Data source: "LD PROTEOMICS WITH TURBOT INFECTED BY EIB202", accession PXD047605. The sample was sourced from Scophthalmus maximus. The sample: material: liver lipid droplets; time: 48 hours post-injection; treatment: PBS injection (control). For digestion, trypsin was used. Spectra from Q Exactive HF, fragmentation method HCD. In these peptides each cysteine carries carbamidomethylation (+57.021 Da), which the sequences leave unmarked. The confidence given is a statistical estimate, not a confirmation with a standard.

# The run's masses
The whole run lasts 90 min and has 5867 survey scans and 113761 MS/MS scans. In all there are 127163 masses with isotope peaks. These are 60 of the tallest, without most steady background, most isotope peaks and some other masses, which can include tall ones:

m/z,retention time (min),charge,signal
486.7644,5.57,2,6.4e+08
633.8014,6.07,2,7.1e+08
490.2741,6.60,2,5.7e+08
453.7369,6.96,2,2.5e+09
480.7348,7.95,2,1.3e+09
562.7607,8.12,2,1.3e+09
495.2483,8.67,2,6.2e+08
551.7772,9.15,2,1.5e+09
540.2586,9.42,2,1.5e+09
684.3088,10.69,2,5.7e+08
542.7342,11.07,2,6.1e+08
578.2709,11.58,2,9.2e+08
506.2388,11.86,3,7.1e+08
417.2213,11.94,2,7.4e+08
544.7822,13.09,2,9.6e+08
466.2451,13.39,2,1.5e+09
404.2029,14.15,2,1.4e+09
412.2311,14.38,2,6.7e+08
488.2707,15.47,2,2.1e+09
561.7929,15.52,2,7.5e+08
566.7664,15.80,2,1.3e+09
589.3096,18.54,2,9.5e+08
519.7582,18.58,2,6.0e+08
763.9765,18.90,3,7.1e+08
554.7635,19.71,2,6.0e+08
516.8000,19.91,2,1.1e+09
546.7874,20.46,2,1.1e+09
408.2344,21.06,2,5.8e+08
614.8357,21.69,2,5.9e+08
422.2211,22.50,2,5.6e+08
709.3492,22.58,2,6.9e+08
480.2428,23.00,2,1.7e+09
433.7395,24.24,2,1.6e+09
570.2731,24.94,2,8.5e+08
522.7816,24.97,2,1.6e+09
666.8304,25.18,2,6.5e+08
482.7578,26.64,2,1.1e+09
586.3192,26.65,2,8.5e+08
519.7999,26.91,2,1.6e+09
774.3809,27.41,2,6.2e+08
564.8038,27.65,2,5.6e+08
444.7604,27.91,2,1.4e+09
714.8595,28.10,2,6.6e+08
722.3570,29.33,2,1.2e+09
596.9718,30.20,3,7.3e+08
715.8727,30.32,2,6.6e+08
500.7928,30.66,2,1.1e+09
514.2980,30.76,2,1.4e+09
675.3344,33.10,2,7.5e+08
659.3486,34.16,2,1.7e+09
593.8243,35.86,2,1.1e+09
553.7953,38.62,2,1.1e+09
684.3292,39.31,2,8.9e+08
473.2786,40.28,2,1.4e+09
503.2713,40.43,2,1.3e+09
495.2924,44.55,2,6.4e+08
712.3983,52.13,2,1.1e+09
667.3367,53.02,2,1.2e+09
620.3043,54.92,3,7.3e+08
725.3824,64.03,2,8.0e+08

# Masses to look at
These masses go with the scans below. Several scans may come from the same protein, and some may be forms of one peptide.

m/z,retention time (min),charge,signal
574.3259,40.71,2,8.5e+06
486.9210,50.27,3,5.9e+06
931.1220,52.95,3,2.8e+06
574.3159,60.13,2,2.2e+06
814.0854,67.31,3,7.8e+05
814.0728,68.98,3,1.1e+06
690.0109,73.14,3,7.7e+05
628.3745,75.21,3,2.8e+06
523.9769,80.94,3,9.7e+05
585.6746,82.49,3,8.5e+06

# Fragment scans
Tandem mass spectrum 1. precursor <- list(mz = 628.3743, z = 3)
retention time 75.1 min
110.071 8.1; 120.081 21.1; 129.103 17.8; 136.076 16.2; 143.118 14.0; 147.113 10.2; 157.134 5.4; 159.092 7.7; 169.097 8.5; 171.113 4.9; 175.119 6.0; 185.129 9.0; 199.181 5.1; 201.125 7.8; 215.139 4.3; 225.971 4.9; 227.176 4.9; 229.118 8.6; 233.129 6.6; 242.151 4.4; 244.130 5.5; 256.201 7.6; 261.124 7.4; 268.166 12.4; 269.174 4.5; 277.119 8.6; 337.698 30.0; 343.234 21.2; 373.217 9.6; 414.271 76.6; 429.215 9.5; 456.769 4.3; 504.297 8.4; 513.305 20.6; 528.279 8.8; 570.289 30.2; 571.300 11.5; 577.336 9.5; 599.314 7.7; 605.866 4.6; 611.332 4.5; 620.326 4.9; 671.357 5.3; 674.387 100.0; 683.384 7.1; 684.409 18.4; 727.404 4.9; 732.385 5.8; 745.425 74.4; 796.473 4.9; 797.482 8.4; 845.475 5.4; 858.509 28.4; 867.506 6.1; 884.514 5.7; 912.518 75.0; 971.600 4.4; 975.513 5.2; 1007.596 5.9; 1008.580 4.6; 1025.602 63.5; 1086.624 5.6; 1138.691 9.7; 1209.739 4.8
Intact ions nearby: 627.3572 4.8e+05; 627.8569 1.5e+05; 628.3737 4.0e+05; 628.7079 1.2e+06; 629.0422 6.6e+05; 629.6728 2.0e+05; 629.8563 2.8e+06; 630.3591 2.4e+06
Proposed sequence: KLTPPFLDLIAPYPAVK (confidence 0.99)
Source protein: Putative adipocyte plasma membrane-associated protein-like (SMAX5B_010586, A0A2U9B3B1)
Explained peaks: y1 = 147.113, y4 = 414.271, y5 = 577.336, y6 = 674.387, y6^2 = 337.698, y7 = 745.425, y7^2 = 373.217, y8 = 858.509, y9 = 971.600, y10 = 1086.624, b3 = 343.234, b5^2 = 269.174, b6 = 684.409, b8 = 912.518, b8^2 = 456.769, b9 = 1025.602, b9^2 = 513.305, b10 = 1138.691, b11 = 1209.739, y1-18 = 129.103, b9-18 = 1007.596, b9-17 = 1008.580, b9-18^2 = 504.297, int. AV-28 = 143.118, int. IA-28 = 157.134, int. AP = 169.097, int. AV = 171.113, int. IA = 185.129, int. LI-28 = 199.181, int. LD-28 = 201.125, int. LT = 215.139, int. LI = 227.176, int. LD = 229.118, int. PY-28 = 233.129, int. PY = 261.124, int. PAV = 268.166, int. APYP = 429.215, int. PYPAV = 528.279, int. PPFLD = 570.289, immonium F = 120.081, immonium Y = 136.076

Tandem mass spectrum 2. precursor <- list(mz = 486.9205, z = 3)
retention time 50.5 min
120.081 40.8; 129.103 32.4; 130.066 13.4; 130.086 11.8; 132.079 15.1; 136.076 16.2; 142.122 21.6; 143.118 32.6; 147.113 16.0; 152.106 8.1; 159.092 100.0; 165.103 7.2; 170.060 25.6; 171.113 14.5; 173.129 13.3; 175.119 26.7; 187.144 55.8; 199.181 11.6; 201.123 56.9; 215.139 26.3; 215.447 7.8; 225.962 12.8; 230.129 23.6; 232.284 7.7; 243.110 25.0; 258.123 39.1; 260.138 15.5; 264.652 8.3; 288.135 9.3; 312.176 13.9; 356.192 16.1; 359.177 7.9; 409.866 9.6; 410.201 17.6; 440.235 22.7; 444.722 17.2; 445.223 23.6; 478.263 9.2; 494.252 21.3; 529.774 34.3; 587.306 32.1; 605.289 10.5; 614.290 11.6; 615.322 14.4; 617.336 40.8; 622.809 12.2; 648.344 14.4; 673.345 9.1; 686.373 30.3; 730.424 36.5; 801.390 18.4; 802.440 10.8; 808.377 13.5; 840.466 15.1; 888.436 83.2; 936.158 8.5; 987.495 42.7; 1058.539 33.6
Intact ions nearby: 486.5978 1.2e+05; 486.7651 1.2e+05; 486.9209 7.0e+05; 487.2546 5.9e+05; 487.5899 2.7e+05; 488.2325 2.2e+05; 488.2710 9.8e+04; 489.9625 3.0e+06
Proposed sequence: LTWAVSDVFQHR (confidence 0.99)
Source protein: Putative adipocyte plasma membrane-associated protein-like (SMAX5B_010586, A0A2U9B3B1)
Explained peaks: y1 = 175.119, y2 = 312.176, y3 = 440.235, y4 = 587.306, y5 = 686.373, y6 = 801.390, y7 = 888.436, y7^2 = 444.722, y8 = 987.495, y8^2 = 494.252, y9 = 1058.539, y9^2 = 529.774, y10^2 = 622.809, y11^2 = 673.345, b2 = 215.139, y10-17^2 = 614.290, a2 = 187.144, int. AV-28 = 143.118, int. AV = 171.113, int. WA-28 = 230.129, int. WA = 258.123, int. TW-28 = 260.138, int. TW = 288.135, immonium F = 120.081, immonium W = 159.092

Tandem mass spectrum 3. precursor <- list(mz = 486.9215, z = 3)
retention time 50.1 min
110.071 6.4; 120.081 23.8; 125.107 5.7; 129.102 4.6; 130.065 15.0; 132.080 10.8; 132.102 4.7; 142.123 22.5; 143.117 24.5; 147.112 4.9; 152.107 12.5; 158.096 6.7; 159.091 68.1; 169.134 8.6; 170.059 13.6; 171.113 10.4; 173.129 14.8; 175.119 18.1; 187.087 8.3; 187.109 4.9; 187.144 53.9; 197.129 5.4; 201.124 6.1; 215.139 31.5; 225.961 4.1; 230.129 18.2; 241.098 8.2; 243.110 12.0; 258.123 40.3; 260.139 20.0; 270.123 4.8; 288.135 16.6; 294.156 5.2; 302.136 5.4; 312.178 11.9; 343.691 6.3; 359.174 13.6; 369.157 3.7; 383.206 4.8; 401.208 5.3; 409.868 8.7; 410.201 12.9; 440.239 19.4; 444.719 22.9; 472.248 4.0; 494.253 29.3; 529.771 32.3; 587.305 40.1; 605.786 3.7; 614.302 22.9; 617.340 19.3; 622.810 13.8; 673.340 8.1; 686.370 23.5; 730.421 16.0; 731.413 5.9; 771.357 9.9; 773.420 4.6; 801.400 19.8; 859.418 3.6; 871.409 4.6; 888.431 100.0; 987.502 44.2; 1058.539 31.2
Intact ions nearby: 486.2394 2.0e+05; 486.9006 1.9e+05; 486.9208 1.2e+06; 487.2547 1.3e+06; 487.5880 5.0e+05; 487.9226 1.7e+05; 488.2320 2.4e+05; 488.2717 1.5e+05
Same precursor as scan 2 and at about the same time. Recurring here: scan 2's y7, y7^2, y8, y8^2, y9, y9^2, y10^2 and y11^2.
Proposed sequence: LTWAVSDVFQHR (confidence 0.99)
Source protein: Putative adipocyte plasma membrane-associated protein-like (SMAX5B_010586, A0A2U9B3B1)
Explained peaks: y1 = 175.119, y2 = 312.178, y3 = 440.239, y4 = 587.305, y4^2 = 294.156, y5 = 686.370, y5^2 = 343.691, y6 = 801.400, y6^2 = 401.208, y7 = 888.431, y7^2 = 444.719, y8 = 987.502, y8^2 = 494.253, y9 = 1058.539, y9^2 = 529.771, y10^2 = 622.810, y11^2 = 673.340, b2 = 215.139, y7-17 = 871.409, y10-17^2 = 614.302, b2-18 = 197.129, b3-18 = 383.206, a2 = 187.144, int. AV-28 = 143.117, int. AV = 171.113, int. VS = 187.109, int. WA-28 = 230.129, int. WA = 258.123, int. TW-28 = 260.139, int. TW-18 = 270.123, int. TW = 288.135, int. VSD = 302.136, int. TWA = 359.174, immonium H = 110.071, immonium F = 120.081, immonium W = 159.091

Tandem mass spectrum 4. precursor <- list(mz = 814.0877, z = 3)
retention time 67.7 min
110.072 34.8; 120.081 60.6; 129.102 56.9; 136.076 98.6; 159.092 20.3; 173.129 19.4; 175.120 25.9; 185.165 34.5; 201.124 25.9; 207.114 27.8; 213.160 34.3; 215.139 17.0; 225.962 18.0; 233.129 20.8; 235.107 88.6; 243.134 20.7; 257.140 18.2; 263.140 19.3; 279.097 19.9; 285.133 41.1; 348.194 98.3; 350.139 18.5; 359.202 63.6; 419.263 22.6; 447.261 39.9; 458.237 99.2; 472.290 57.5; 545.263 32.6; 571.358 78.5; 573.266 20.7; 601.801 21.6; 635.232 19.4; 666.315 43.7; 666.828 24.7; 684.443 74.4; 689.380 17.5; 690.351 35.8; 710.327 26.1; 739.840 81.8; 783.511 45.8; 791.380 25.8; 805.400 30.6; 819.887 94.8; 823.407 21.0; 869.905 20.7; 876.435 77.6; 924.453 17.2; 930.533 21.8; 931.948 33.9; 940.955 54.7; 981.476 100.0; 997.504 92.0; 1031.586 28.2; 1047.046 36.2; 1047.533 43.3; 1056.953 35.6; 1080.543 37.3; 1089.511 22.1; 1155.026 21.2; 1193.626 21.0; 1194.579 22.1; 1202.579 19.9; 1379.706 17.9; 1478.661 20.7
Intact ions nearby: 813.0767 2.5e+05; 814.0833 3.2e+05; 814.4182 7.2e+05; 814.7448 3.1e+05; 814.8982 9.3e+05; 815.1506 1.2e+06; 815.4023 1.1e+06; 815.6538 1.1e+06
Proposed sequence: YALVLELGSDGELVGTLHDPEGR (confidence 0.99)
Source protein: Putative adipocyte plasma membrane-associated protein-like (SMAX5B_010586, A0A2U9B3B1)
Explained peaks: y1 = 175.120, y4 = 458.237, y5 = 573.266, y6 = 710.327, y7 = 823.407, y8 = 924.453, y9 = 981.476, y10 = 1080.543, y11 = 1193.626, y13 = 1379.706, y13^2 = 690.351, y15^2 = 791.380, y16^2 = 819.887, y17^2 = 876.435, y18^2 = 940.955, y19^2 = 997.504, y20^2 = 1047.046, b2 = 235.107, b3 = 348.194, b4 = 447.261, b6 = 689.380, y7-18 = 805.400, y18-18^2 = 931.948, a2 = 207.114, a4 = 419.263, int. LV-28 = 185.165, int. LV = 213.160, int. TL = 215.139, int. LE = 243.134, immonium H = 110.072, immonium Y = 136.076
Further peaks fit a co-eluting peptide: HFPDDHVQLLEM[Oxidation]PYSGDDITM[Oxidation]VIVLPSR (4+), giving b2 = 285.133, y3 = 359.202, y4 = 472.290, y5 = 571.358, y6 = 684.443, y7 = 783.511, b9 = 1089.511

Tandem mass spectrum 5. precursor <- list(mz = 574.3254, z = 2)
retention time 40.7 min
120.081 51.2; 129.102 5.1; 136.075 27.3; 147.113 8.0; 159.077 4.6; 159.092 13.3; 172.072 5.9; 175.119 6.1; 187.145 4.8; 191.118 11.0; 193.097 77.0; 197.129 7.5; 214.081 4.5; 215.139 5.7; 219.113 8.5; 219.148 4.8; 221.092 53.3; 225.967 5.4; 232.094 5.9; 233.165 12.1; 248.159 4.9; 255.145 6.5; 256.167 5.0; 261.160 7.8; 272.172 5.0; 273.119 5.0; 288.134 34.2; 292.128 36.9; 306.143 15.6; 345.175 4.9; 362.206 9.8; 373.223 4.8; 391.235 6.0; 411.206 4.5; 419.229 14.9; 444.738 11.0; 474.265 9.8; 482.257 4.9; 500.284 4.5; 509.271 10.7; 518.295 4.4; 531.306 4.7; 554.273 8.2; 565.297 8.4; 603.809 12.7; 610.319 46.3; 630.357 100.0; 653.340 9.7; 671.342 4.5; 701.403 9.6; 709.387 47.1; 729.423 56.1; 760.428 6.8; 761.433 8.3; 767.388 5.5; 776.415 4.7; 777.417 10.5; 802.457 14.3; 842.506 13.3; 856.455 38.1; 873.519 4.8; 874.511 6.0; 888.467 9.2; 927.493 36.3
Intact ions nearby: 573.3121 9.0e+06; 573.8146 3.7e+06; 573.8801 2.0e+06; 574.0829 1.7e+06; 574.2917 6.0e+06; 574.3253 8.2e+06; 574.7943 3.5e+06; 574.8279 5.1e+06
Proposed sequence: GTFLVGVTTPR (confidence 0.99)
Source protein: Putative adipocyte plasma membrane-associated protein-like (SMAX5B_010586, A0A2U9B3B1)
Explained peaks: y1 = 175.119, y2 = 272.172, y3 = 373.223, y4 = 474.265, y6 = 630.357, y7 = 729.423, y8 = 842.506, b2 = 159.077, b3 = 306.143, b4 = 419.229, b5 = 518.295, y2-17 = 255.145, b3-18 = 288.134, b5-18 = 500.284, a4 = 391.235, int. VGV = 256.167, immonium F = 120.081
Further peaks fit a co-eluting peptide: GYAFVTFNTK (2+), giving y1 = 147.113, b2 = 221.092, y2 = 248.159, b3 = 292.128, y3 = 362.206, y4 = 509.271, y5 = 610.319, y6 = 709.387, y7 = 856.455, y8 = 927.493

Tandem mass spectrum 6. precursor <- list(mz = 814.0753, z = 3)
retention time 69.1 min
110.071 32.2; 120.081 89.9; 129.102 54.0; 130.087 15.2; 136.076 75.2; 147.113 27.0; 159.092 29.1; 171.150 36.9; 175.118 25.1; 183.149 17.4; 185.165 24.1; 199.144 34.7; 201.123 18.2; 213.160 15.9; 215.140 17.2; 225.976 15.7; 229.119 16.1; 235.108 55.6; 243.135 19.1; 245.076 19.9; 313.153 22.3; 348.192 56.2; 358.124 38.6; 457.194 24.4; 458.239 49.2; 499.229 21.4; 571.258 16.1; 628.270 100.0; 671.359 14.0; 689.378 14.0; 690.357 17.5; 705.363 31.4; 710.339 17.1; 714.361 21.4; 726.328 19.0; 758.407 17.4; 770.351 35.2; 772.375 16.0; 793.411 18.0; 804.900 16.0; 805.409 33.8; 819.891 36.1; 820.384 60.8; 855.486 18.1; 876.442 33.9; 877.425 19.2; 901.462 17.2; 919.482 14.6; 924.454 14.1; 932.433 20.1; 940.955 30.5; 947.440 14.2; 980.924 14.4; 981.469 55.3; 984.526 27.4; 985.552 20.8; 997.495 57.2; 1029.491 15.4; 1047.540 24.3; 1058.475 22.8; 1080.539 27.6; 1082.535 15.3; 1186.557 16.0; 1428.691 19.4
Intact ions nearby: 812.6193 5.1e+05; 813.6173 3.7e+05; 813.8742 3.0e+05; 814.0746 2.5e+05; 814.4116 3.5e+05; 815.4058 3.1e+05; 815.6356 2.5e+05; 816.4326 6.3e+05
Same precursor as scan 4. Recurring here: scan 4's y8, y9, y10, y13^2, y16^2, y17^2, y18^2 and y19^2.
Proposed sequence: YALVLELGSDGELVGTLHDPEGR (confidence 0.90)
Source protein: Putative adipocyte plasma membrane-associated protein-like (SMAX5B_010586, A0A2U9B3B1)
Explained peaks: y1 = 175.118, y4 = 458.239, y8 = 924.454, y9 = 981.469, y10 = 1080.539, y13^2 = 690.357, y16^2 = 819.891, y17^2 = 876.442, y18^2 = 940.955, y19^2 = 997.495, b2 = 235.108, b3 = 348.192, b6 = 689.378, y7-18 = 805.409, y18-17^2 = 932.433, immonium H = 110.071, immonium Y = 136.076

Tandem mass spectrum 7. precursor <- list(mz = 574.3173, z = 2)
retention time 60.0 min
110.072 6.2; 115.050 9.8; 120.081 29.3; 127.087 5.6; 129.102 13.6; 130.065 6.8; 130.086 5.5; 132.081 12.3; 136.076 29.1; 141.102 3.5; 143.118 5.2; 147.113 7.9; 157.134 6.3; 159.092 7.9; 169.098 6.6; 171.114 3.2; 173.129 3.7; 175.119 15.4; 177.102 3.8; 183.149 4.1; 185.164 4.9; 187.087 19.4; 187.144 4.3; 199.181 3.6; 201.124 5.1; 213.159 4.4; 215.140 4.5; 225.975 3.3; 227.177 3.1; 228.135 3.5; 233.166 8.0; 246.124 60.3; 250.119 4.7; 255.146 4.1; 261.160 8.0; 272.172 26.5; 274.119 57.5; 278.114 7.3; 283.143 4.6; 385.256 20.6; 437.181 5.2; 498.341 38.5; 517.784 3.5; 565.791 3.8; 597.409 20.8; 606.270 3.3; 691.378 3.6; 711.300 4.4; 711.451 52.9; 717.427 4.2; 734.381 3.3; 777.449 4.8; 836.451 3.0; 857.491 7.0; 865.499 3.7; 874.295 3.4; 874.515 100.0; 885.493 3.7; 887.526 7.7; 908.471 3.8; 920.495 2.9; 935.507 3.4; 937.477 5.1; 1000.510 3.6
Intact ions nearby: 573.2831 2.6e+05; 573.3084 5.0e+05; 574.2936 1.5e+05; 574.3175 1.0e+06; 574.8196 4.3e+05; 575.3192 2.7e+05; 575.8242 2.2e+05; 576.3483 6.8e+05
Proposed sequence: SWYNVLLPR (confidence 0.99)
Source protein: Putative adipocyte plasma membrane-associated protein-like (SMAX5B_010586, A0A2U9B3B1)
Explained peaks: y1 = 175.119, y2 = 272.172, y3 = 385.256, y4 = 498.341, y5 = 597.409, y6 = 711.451, y7 = 874.515, b2 = 274.119, b3 = 437.181, y2-17 = 255.146, y7-17 = 857.491, a2 = 246.124, int. VL-28 = 185.164, int. LL-28 = 199.181, int. VL = 213.159, int. LL = 227.177, int. YN-28 = 250.119, int. YN = 278.114, immonium Y = 136.076, immonium W = 159.092

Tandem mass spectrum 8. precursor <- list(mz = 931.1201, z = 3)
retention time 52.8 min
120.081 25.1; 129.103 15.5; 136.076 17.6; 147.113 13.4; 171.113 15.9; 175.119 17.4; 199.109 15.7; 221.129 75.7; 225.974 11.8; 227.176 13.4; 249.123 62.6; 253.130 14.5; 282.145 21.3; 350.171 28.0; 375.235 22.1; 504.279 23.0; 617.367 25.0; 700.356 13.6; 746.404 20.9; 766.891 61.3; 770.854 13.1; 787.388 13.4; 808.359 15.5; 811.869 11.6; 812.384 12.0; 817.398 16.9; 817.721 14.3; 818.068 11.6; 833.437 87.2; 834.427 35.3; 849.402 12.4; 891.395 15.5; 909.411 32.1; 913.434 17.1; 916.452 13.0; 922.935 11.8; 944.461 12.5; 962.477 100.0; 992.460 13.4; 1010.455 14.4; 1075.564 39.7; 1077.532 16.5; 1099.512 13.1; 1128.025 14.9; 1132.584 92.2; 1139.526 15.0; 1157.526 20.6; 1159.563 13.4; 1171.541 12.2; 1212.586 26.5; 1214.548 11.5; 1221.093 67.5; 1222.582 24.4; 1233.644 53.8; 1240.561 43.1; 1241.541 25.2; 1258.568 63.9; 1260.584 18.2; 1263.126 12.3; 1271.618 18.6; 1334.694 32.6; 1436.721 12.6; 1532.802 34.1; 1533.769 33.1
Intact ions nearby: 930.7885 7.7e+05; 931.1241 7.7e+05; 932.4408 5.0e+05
Proposed sequence: TFTPATNHDTATPTTTGLESELESLR at M+1 (confidence 0.99)
Source protein: Nuclear pore complex protein Nup214 (SMAX5B_013890, A0A2U9CFI8)
Explained peaks: y1 = 175.119, y3 = 375.235, y4 = 504.279, y5 = 617.367, y6 = 746.404, y7 = 833.437, y8 = 962.477, y9 = 1075.564, y10 = 1132.584, y11 = 1233.644, y12 = 1334.694, y14^2 = 766.891, y23^2 = 1221.093, y24^2 = 1271.618, b2 = 249.123, b3 = 350.171, b11 = 1157.526, b12 = 1258.568, y8-18 = 944.461, y20-18^2 = 1077.532, y23-17^2 = 1212.586, b11-18 = 1139.526, b12-18 = 1240.561, b12-17 = 1241.541, b15-17^2 = 770.854, b17-18^2 = 849.402, a2 = 221.129, int. GL = 171.113, int. TP = 199.109, immonium F = 120.081

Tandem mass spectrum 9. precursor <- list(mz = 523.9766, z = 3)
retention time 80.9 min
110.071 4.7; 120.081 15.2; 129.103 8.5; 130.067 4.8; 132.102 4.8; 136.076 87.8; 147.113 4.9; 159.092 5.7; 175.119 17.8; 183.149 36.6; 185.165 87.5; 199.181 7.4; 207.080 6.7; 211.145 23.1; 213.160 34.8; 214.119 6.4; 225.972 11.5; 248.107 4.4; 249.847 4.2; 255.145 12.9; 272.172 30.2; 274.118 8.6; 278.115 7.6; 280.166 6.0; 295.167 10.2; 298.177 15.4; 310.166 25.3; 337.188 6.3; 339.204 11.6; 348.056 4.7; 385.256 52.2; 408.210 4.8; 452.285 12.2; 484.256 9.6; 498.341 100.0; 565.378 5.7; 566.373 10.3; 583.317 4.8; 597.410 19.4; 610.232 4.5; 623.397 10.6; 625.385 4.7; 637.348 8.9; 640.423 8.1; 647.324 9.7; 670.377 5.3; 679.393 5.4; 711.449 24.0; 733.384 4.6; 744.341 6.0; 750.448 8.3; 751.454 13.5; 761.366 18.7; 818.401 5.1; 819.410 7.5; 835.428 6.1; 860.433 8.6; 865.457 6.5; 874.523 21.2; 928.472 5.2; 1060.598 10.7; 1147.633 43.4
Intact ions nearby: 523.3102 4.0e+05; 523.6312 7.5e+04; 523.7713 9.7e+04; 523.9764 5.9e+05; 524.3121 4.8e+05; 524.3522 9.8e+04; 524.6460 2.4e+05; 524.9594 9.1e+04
Against scan 7, this peptide measures about 422.29 Da heavier. The peaks in common include scan 7's y1, y2, y3, y4, y5, y6 and y7.
Proposed sequence: VIPLSWYNVLLPR (confidence 0.99)
Source protein: Putative adipocyte plasma membrane-associated protein-like (SMAX5B_010586, A0A2U9B3B1)
Explained peaks: y1 = 175.119, y2 = 272.172, y3 = 385.256, y4 = 498.341, y5 = 597.410, y6 = 711.449, y7 = 874.523, y8 = 1060.598, y9 = 1147.633, y11^2 = 679.393, b2 = 213.160, y2-17 = 255.145, y11-18^2 = 670.377, a2 = 185.165, int. IP-28 = 183.149, int. IP = 211.145, int. NV = 214.119, int. SW = 274.118, int. YN = 278.115, int. PLS-18 = 280.166, int. PLS = 298.177, int. PLSW = 484.256, int. PLSWY = 647.324, int. PLSWYN = 761.366, immonium Y = 136.076, immonium W = 159.092

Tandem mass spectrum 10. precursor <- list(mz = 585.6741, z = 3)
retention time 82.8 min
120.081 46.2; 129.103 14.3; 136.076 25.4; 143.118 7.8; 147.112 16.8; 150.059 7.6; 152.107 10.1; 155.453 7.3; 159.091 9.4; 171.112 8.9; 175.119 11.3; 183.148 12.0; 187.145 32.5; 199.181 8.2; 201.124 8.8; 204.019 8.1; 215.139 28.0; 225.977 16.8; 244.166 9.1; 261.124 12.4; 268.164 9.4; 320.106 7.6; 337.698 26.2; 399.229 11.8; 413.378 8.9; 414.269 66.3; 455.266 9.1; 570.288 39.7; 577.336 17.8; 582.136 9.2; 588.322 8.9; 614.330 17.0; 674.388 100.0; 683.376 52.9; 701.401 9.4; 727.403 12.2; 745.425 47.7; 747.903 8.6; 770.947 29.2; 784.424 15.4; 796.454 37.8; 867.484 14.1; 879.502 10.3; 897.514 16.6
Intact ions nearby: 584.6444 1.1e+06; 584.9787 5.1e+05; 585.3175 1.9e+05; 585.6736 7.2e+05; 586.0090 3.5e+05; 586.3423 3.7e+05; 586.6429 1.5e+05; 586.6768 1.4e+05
Relative to scan 1, this peptide measures about 128.10 Da lighter. The peaks in common include scan 1's y1, y4, y5, y6, y6^2 and y7. Moved by the same mass: scan 1's b3 to 215.139 (b2 here), b8 to 784.424 (b7 here), b9 to 897.514 (b8 here).
Proposed sequence: LTPPFLDLIAPYPAVK (confidence 0.99)
Source protein: Putative adipocyte plasma membrane-associated protein-like (SMAX5B_010586, A0A2U9B3B1)
Explained peaks: y1 = 147.112, y4 = 414.269, y5 = 577.336, y6 = 674.388, y6^2 = 337.698, y7 = 745.425, y14^2 = 770.947, b2 = 215.139, b7 = 784.424, b8 = 897.514, y1-18 = 129.103, b8-18 = 879.502, a2 = 187.145, int. AV-28 = 143.118, int. AV = 171.112, int. PY = 261.124, int. PAV = 268.164, int. PPFL = 455.266, int. PPFLDL = 683.376, immonium F = 120.081, immonium Y = 136.076

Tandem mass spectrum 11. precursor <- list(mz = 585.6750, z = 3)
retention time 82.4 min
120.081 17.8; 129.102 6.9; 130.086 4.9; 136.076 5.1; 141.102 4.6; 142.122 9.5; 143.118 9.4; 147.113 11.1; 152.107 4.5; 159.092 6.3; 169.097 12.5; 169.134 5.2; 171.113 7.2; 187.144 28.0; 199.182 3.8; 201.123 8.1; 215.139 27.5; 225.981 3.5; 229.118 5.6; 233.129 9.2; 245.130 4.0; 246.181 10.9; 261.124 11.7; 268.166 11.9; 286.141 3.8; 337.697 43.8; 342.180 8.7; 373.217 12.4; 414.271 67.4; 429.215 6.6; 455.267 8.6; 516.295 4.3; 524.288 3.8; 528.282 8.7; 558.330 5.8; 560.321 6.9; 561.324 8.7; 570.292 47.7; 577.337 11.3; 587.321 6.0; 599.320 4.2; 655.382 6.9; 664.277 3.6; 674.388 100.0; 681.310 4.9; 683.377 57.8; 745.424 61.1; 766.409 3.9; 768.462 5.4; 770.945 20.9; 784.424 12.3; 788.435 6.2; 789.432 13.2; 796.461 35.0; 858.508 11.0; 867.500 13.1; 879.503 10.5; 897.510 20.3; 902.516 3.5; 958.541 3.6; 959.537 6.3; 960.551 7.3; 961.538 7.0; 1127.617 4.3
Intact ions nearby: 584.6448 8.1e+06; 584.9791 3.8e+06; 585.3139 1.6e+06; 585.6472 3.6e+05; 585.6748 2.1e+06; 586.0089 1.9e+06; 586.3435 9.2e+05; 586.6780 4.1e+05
Same precursor as scan 10 and at about the same time. Shared peaks include scan 10's b8, y1, y4, y5, y6, y6^2, y7 and y14^2.
Proposed sequence: LTPPFLDLIAPYPAVK (confidence 0.99)
Source protein: Putative adipocyte plasma membrane-associated protein-like (SMAX5B_010586, A0A2U9B3B1)
Explained peaks: y1 = 147.113, y2 = 246.181, y4 = 414.271, y5 = 577.337, y6 = 674.388, y6^2 = 337.697, y7 = 745.424, y7^2 = 373.217, y8 = 858.508, y14^2 = 770.945, b2 = 215.139, b7 = 784.424, b8 = 897.510, y1-18 = 129.102, y1-17 = 130.086, b7-18 = 766.409, b8-18 = 879.503, a2 = 187.144, int. AP-28 = 141.102, int. AV-28 = 143.118, int. AP = 169.097, int. AV = 171.113, int. LD-28 = 201.123, int. LD = 229.118, int. PY-28 = 233.129, int. PF = 245.130, int. PY = 261.124, int. PAV = 268.166, int. PPF = 342.180, int. APYP = 429.215, int. PPFL = 455.267, int. PYPAV = 528.282, int. PPFLD = 570.292, int. PPFLDL = 683.377, immonium F = 120.081, immonium Y = 136.076

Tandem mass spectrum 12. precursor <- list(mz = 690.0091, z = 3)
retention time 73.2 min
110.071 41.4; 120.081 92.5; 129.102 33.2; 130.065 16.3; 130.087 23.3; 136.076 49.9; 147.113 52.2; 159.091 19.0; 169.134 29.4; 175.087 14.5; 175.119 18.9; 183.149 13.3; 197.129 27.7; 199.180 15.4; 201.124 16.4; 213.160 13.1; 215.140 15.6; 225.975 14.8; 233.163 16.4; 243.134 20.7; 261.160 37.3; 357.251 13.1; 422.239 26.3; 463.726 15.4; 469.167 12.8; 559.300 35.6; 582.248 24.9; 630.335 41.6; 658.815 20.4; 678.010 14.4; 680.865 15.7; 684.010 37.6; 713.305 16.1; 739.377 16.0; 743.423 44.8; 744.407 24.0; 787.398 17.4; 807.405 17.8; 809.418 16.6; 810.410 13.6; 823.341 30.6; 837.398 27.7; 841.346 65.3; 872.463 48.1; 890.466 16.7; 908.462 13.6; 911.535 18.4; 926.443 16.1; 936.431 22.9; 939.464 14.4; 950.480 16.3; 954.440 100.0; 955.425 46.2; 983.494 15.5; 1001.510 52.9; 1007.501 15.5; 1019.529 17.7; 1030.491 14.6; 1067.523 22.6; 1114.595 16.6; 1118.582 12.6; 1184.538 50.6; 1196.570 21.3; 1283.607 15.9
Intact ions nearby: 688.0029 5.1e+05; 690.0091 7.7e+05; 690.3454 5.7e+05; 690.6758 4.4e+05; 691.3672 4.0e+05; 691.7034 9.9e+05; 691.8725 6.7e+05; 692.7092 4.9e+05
Proposed sequence: ESDHIMAGILEEIAHFQK (confidence 0.99)
Source protein: Nuclear pore complex protein Nup214 (SMAX5B_013890, A0A2U9CFI8)
Explained peaks: y1 = 147.113, y3 = 422.239, y4 = 559.300, y5 = 630.335, y6 = 743.423, y7 = 872.463, y8 = 1001.510, y9 = 1114.595, b4 = 469.167, b5 = 582.248, b6 = 713.305, b8 = 841.346, b9 = 954.440, b10 = 1067.523, b11 = 1196.570, y1-18 = 129.102, y1-17 = 130.087, y8-18 = 983.494, b8-18 = 823.341, b9-18 = 936.431, a9 = 926.443, precursor-18^3 = 684.010, int. LE-28 = 215.140, int. LE = 243.134, immonium H = 110.071, immonium F = 120.081

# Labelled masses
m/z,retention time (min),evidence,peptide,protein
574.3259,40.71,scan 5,GTFLVGVTTPR,Putative adipocyte plasma membrane-associated protein-like (A0A2U9B3B1)
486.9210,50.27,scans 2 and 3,LTWAVSDVFQHR,Putative adipocyte plasma membrane-associated protein-like (A0A2U9B3B1)
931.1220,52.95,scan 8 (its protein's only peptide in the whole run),TFTPATNHDTATPTTTGLESELESLR at M+1,Nuclear pore complex protein Nup214 (A0A2U9CFI8) (rests on one peptide)
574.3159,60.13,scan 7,SWYNVLLPR,Putative adipocyte plasma membrane-associated protein-like (A0A2U9B3B1)
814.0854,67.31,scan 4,YALVLELGSDGELVGTLHDPEGR,Putative adipocyte plasma membrane-associated protein-like (A0A2U9B3B1)
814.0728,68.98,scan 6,YALVLELGSDGELVGTLHDPEGR,Putative adipocyte plasma membrane-associated protein-like (A0A2U9B3B1)
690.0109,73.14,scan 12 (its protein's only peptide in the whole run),ESDHIMAGILEEIAHFQK,Nuclear pore complex protein Nup214 (A0A2U9CFI8) (rests on one peptide)
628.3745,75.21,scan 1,KLTPPFLDLIAPYPAVK,Putative adipocyte plasma membrane-associated protein-like (A0A2U9B3B1)
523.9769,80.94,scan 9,VIPLSWYNVLLPR,Putative adipocyte plasma membrane-associated protein-like (A0A2U9B3B1)
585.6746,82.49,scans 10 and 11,LTPPFLDLIAPYPAVK,Putative adipocyte plasma membrane-associated protein-like (A0A2U9B3B1)

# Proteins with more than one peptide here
- Scans 1, 2, 3, 4, 5, 6, 7, 9, 10 and 11: 7 peptides of Putative adipocyte plasma membrane-associated protein-like (SMAX5B_010586, A0A2U9B3B1). These scans cover residues 614-624, 627-643 and 649-696 of its 714 residues.
- Scans 8 and 12: 2 peptides of Nuclear pore complex protein Nup214 (SMAX5B_013890, A0A2U9CFI8). These scans cover residues 672-689 and 865-890 of its 1986 residues.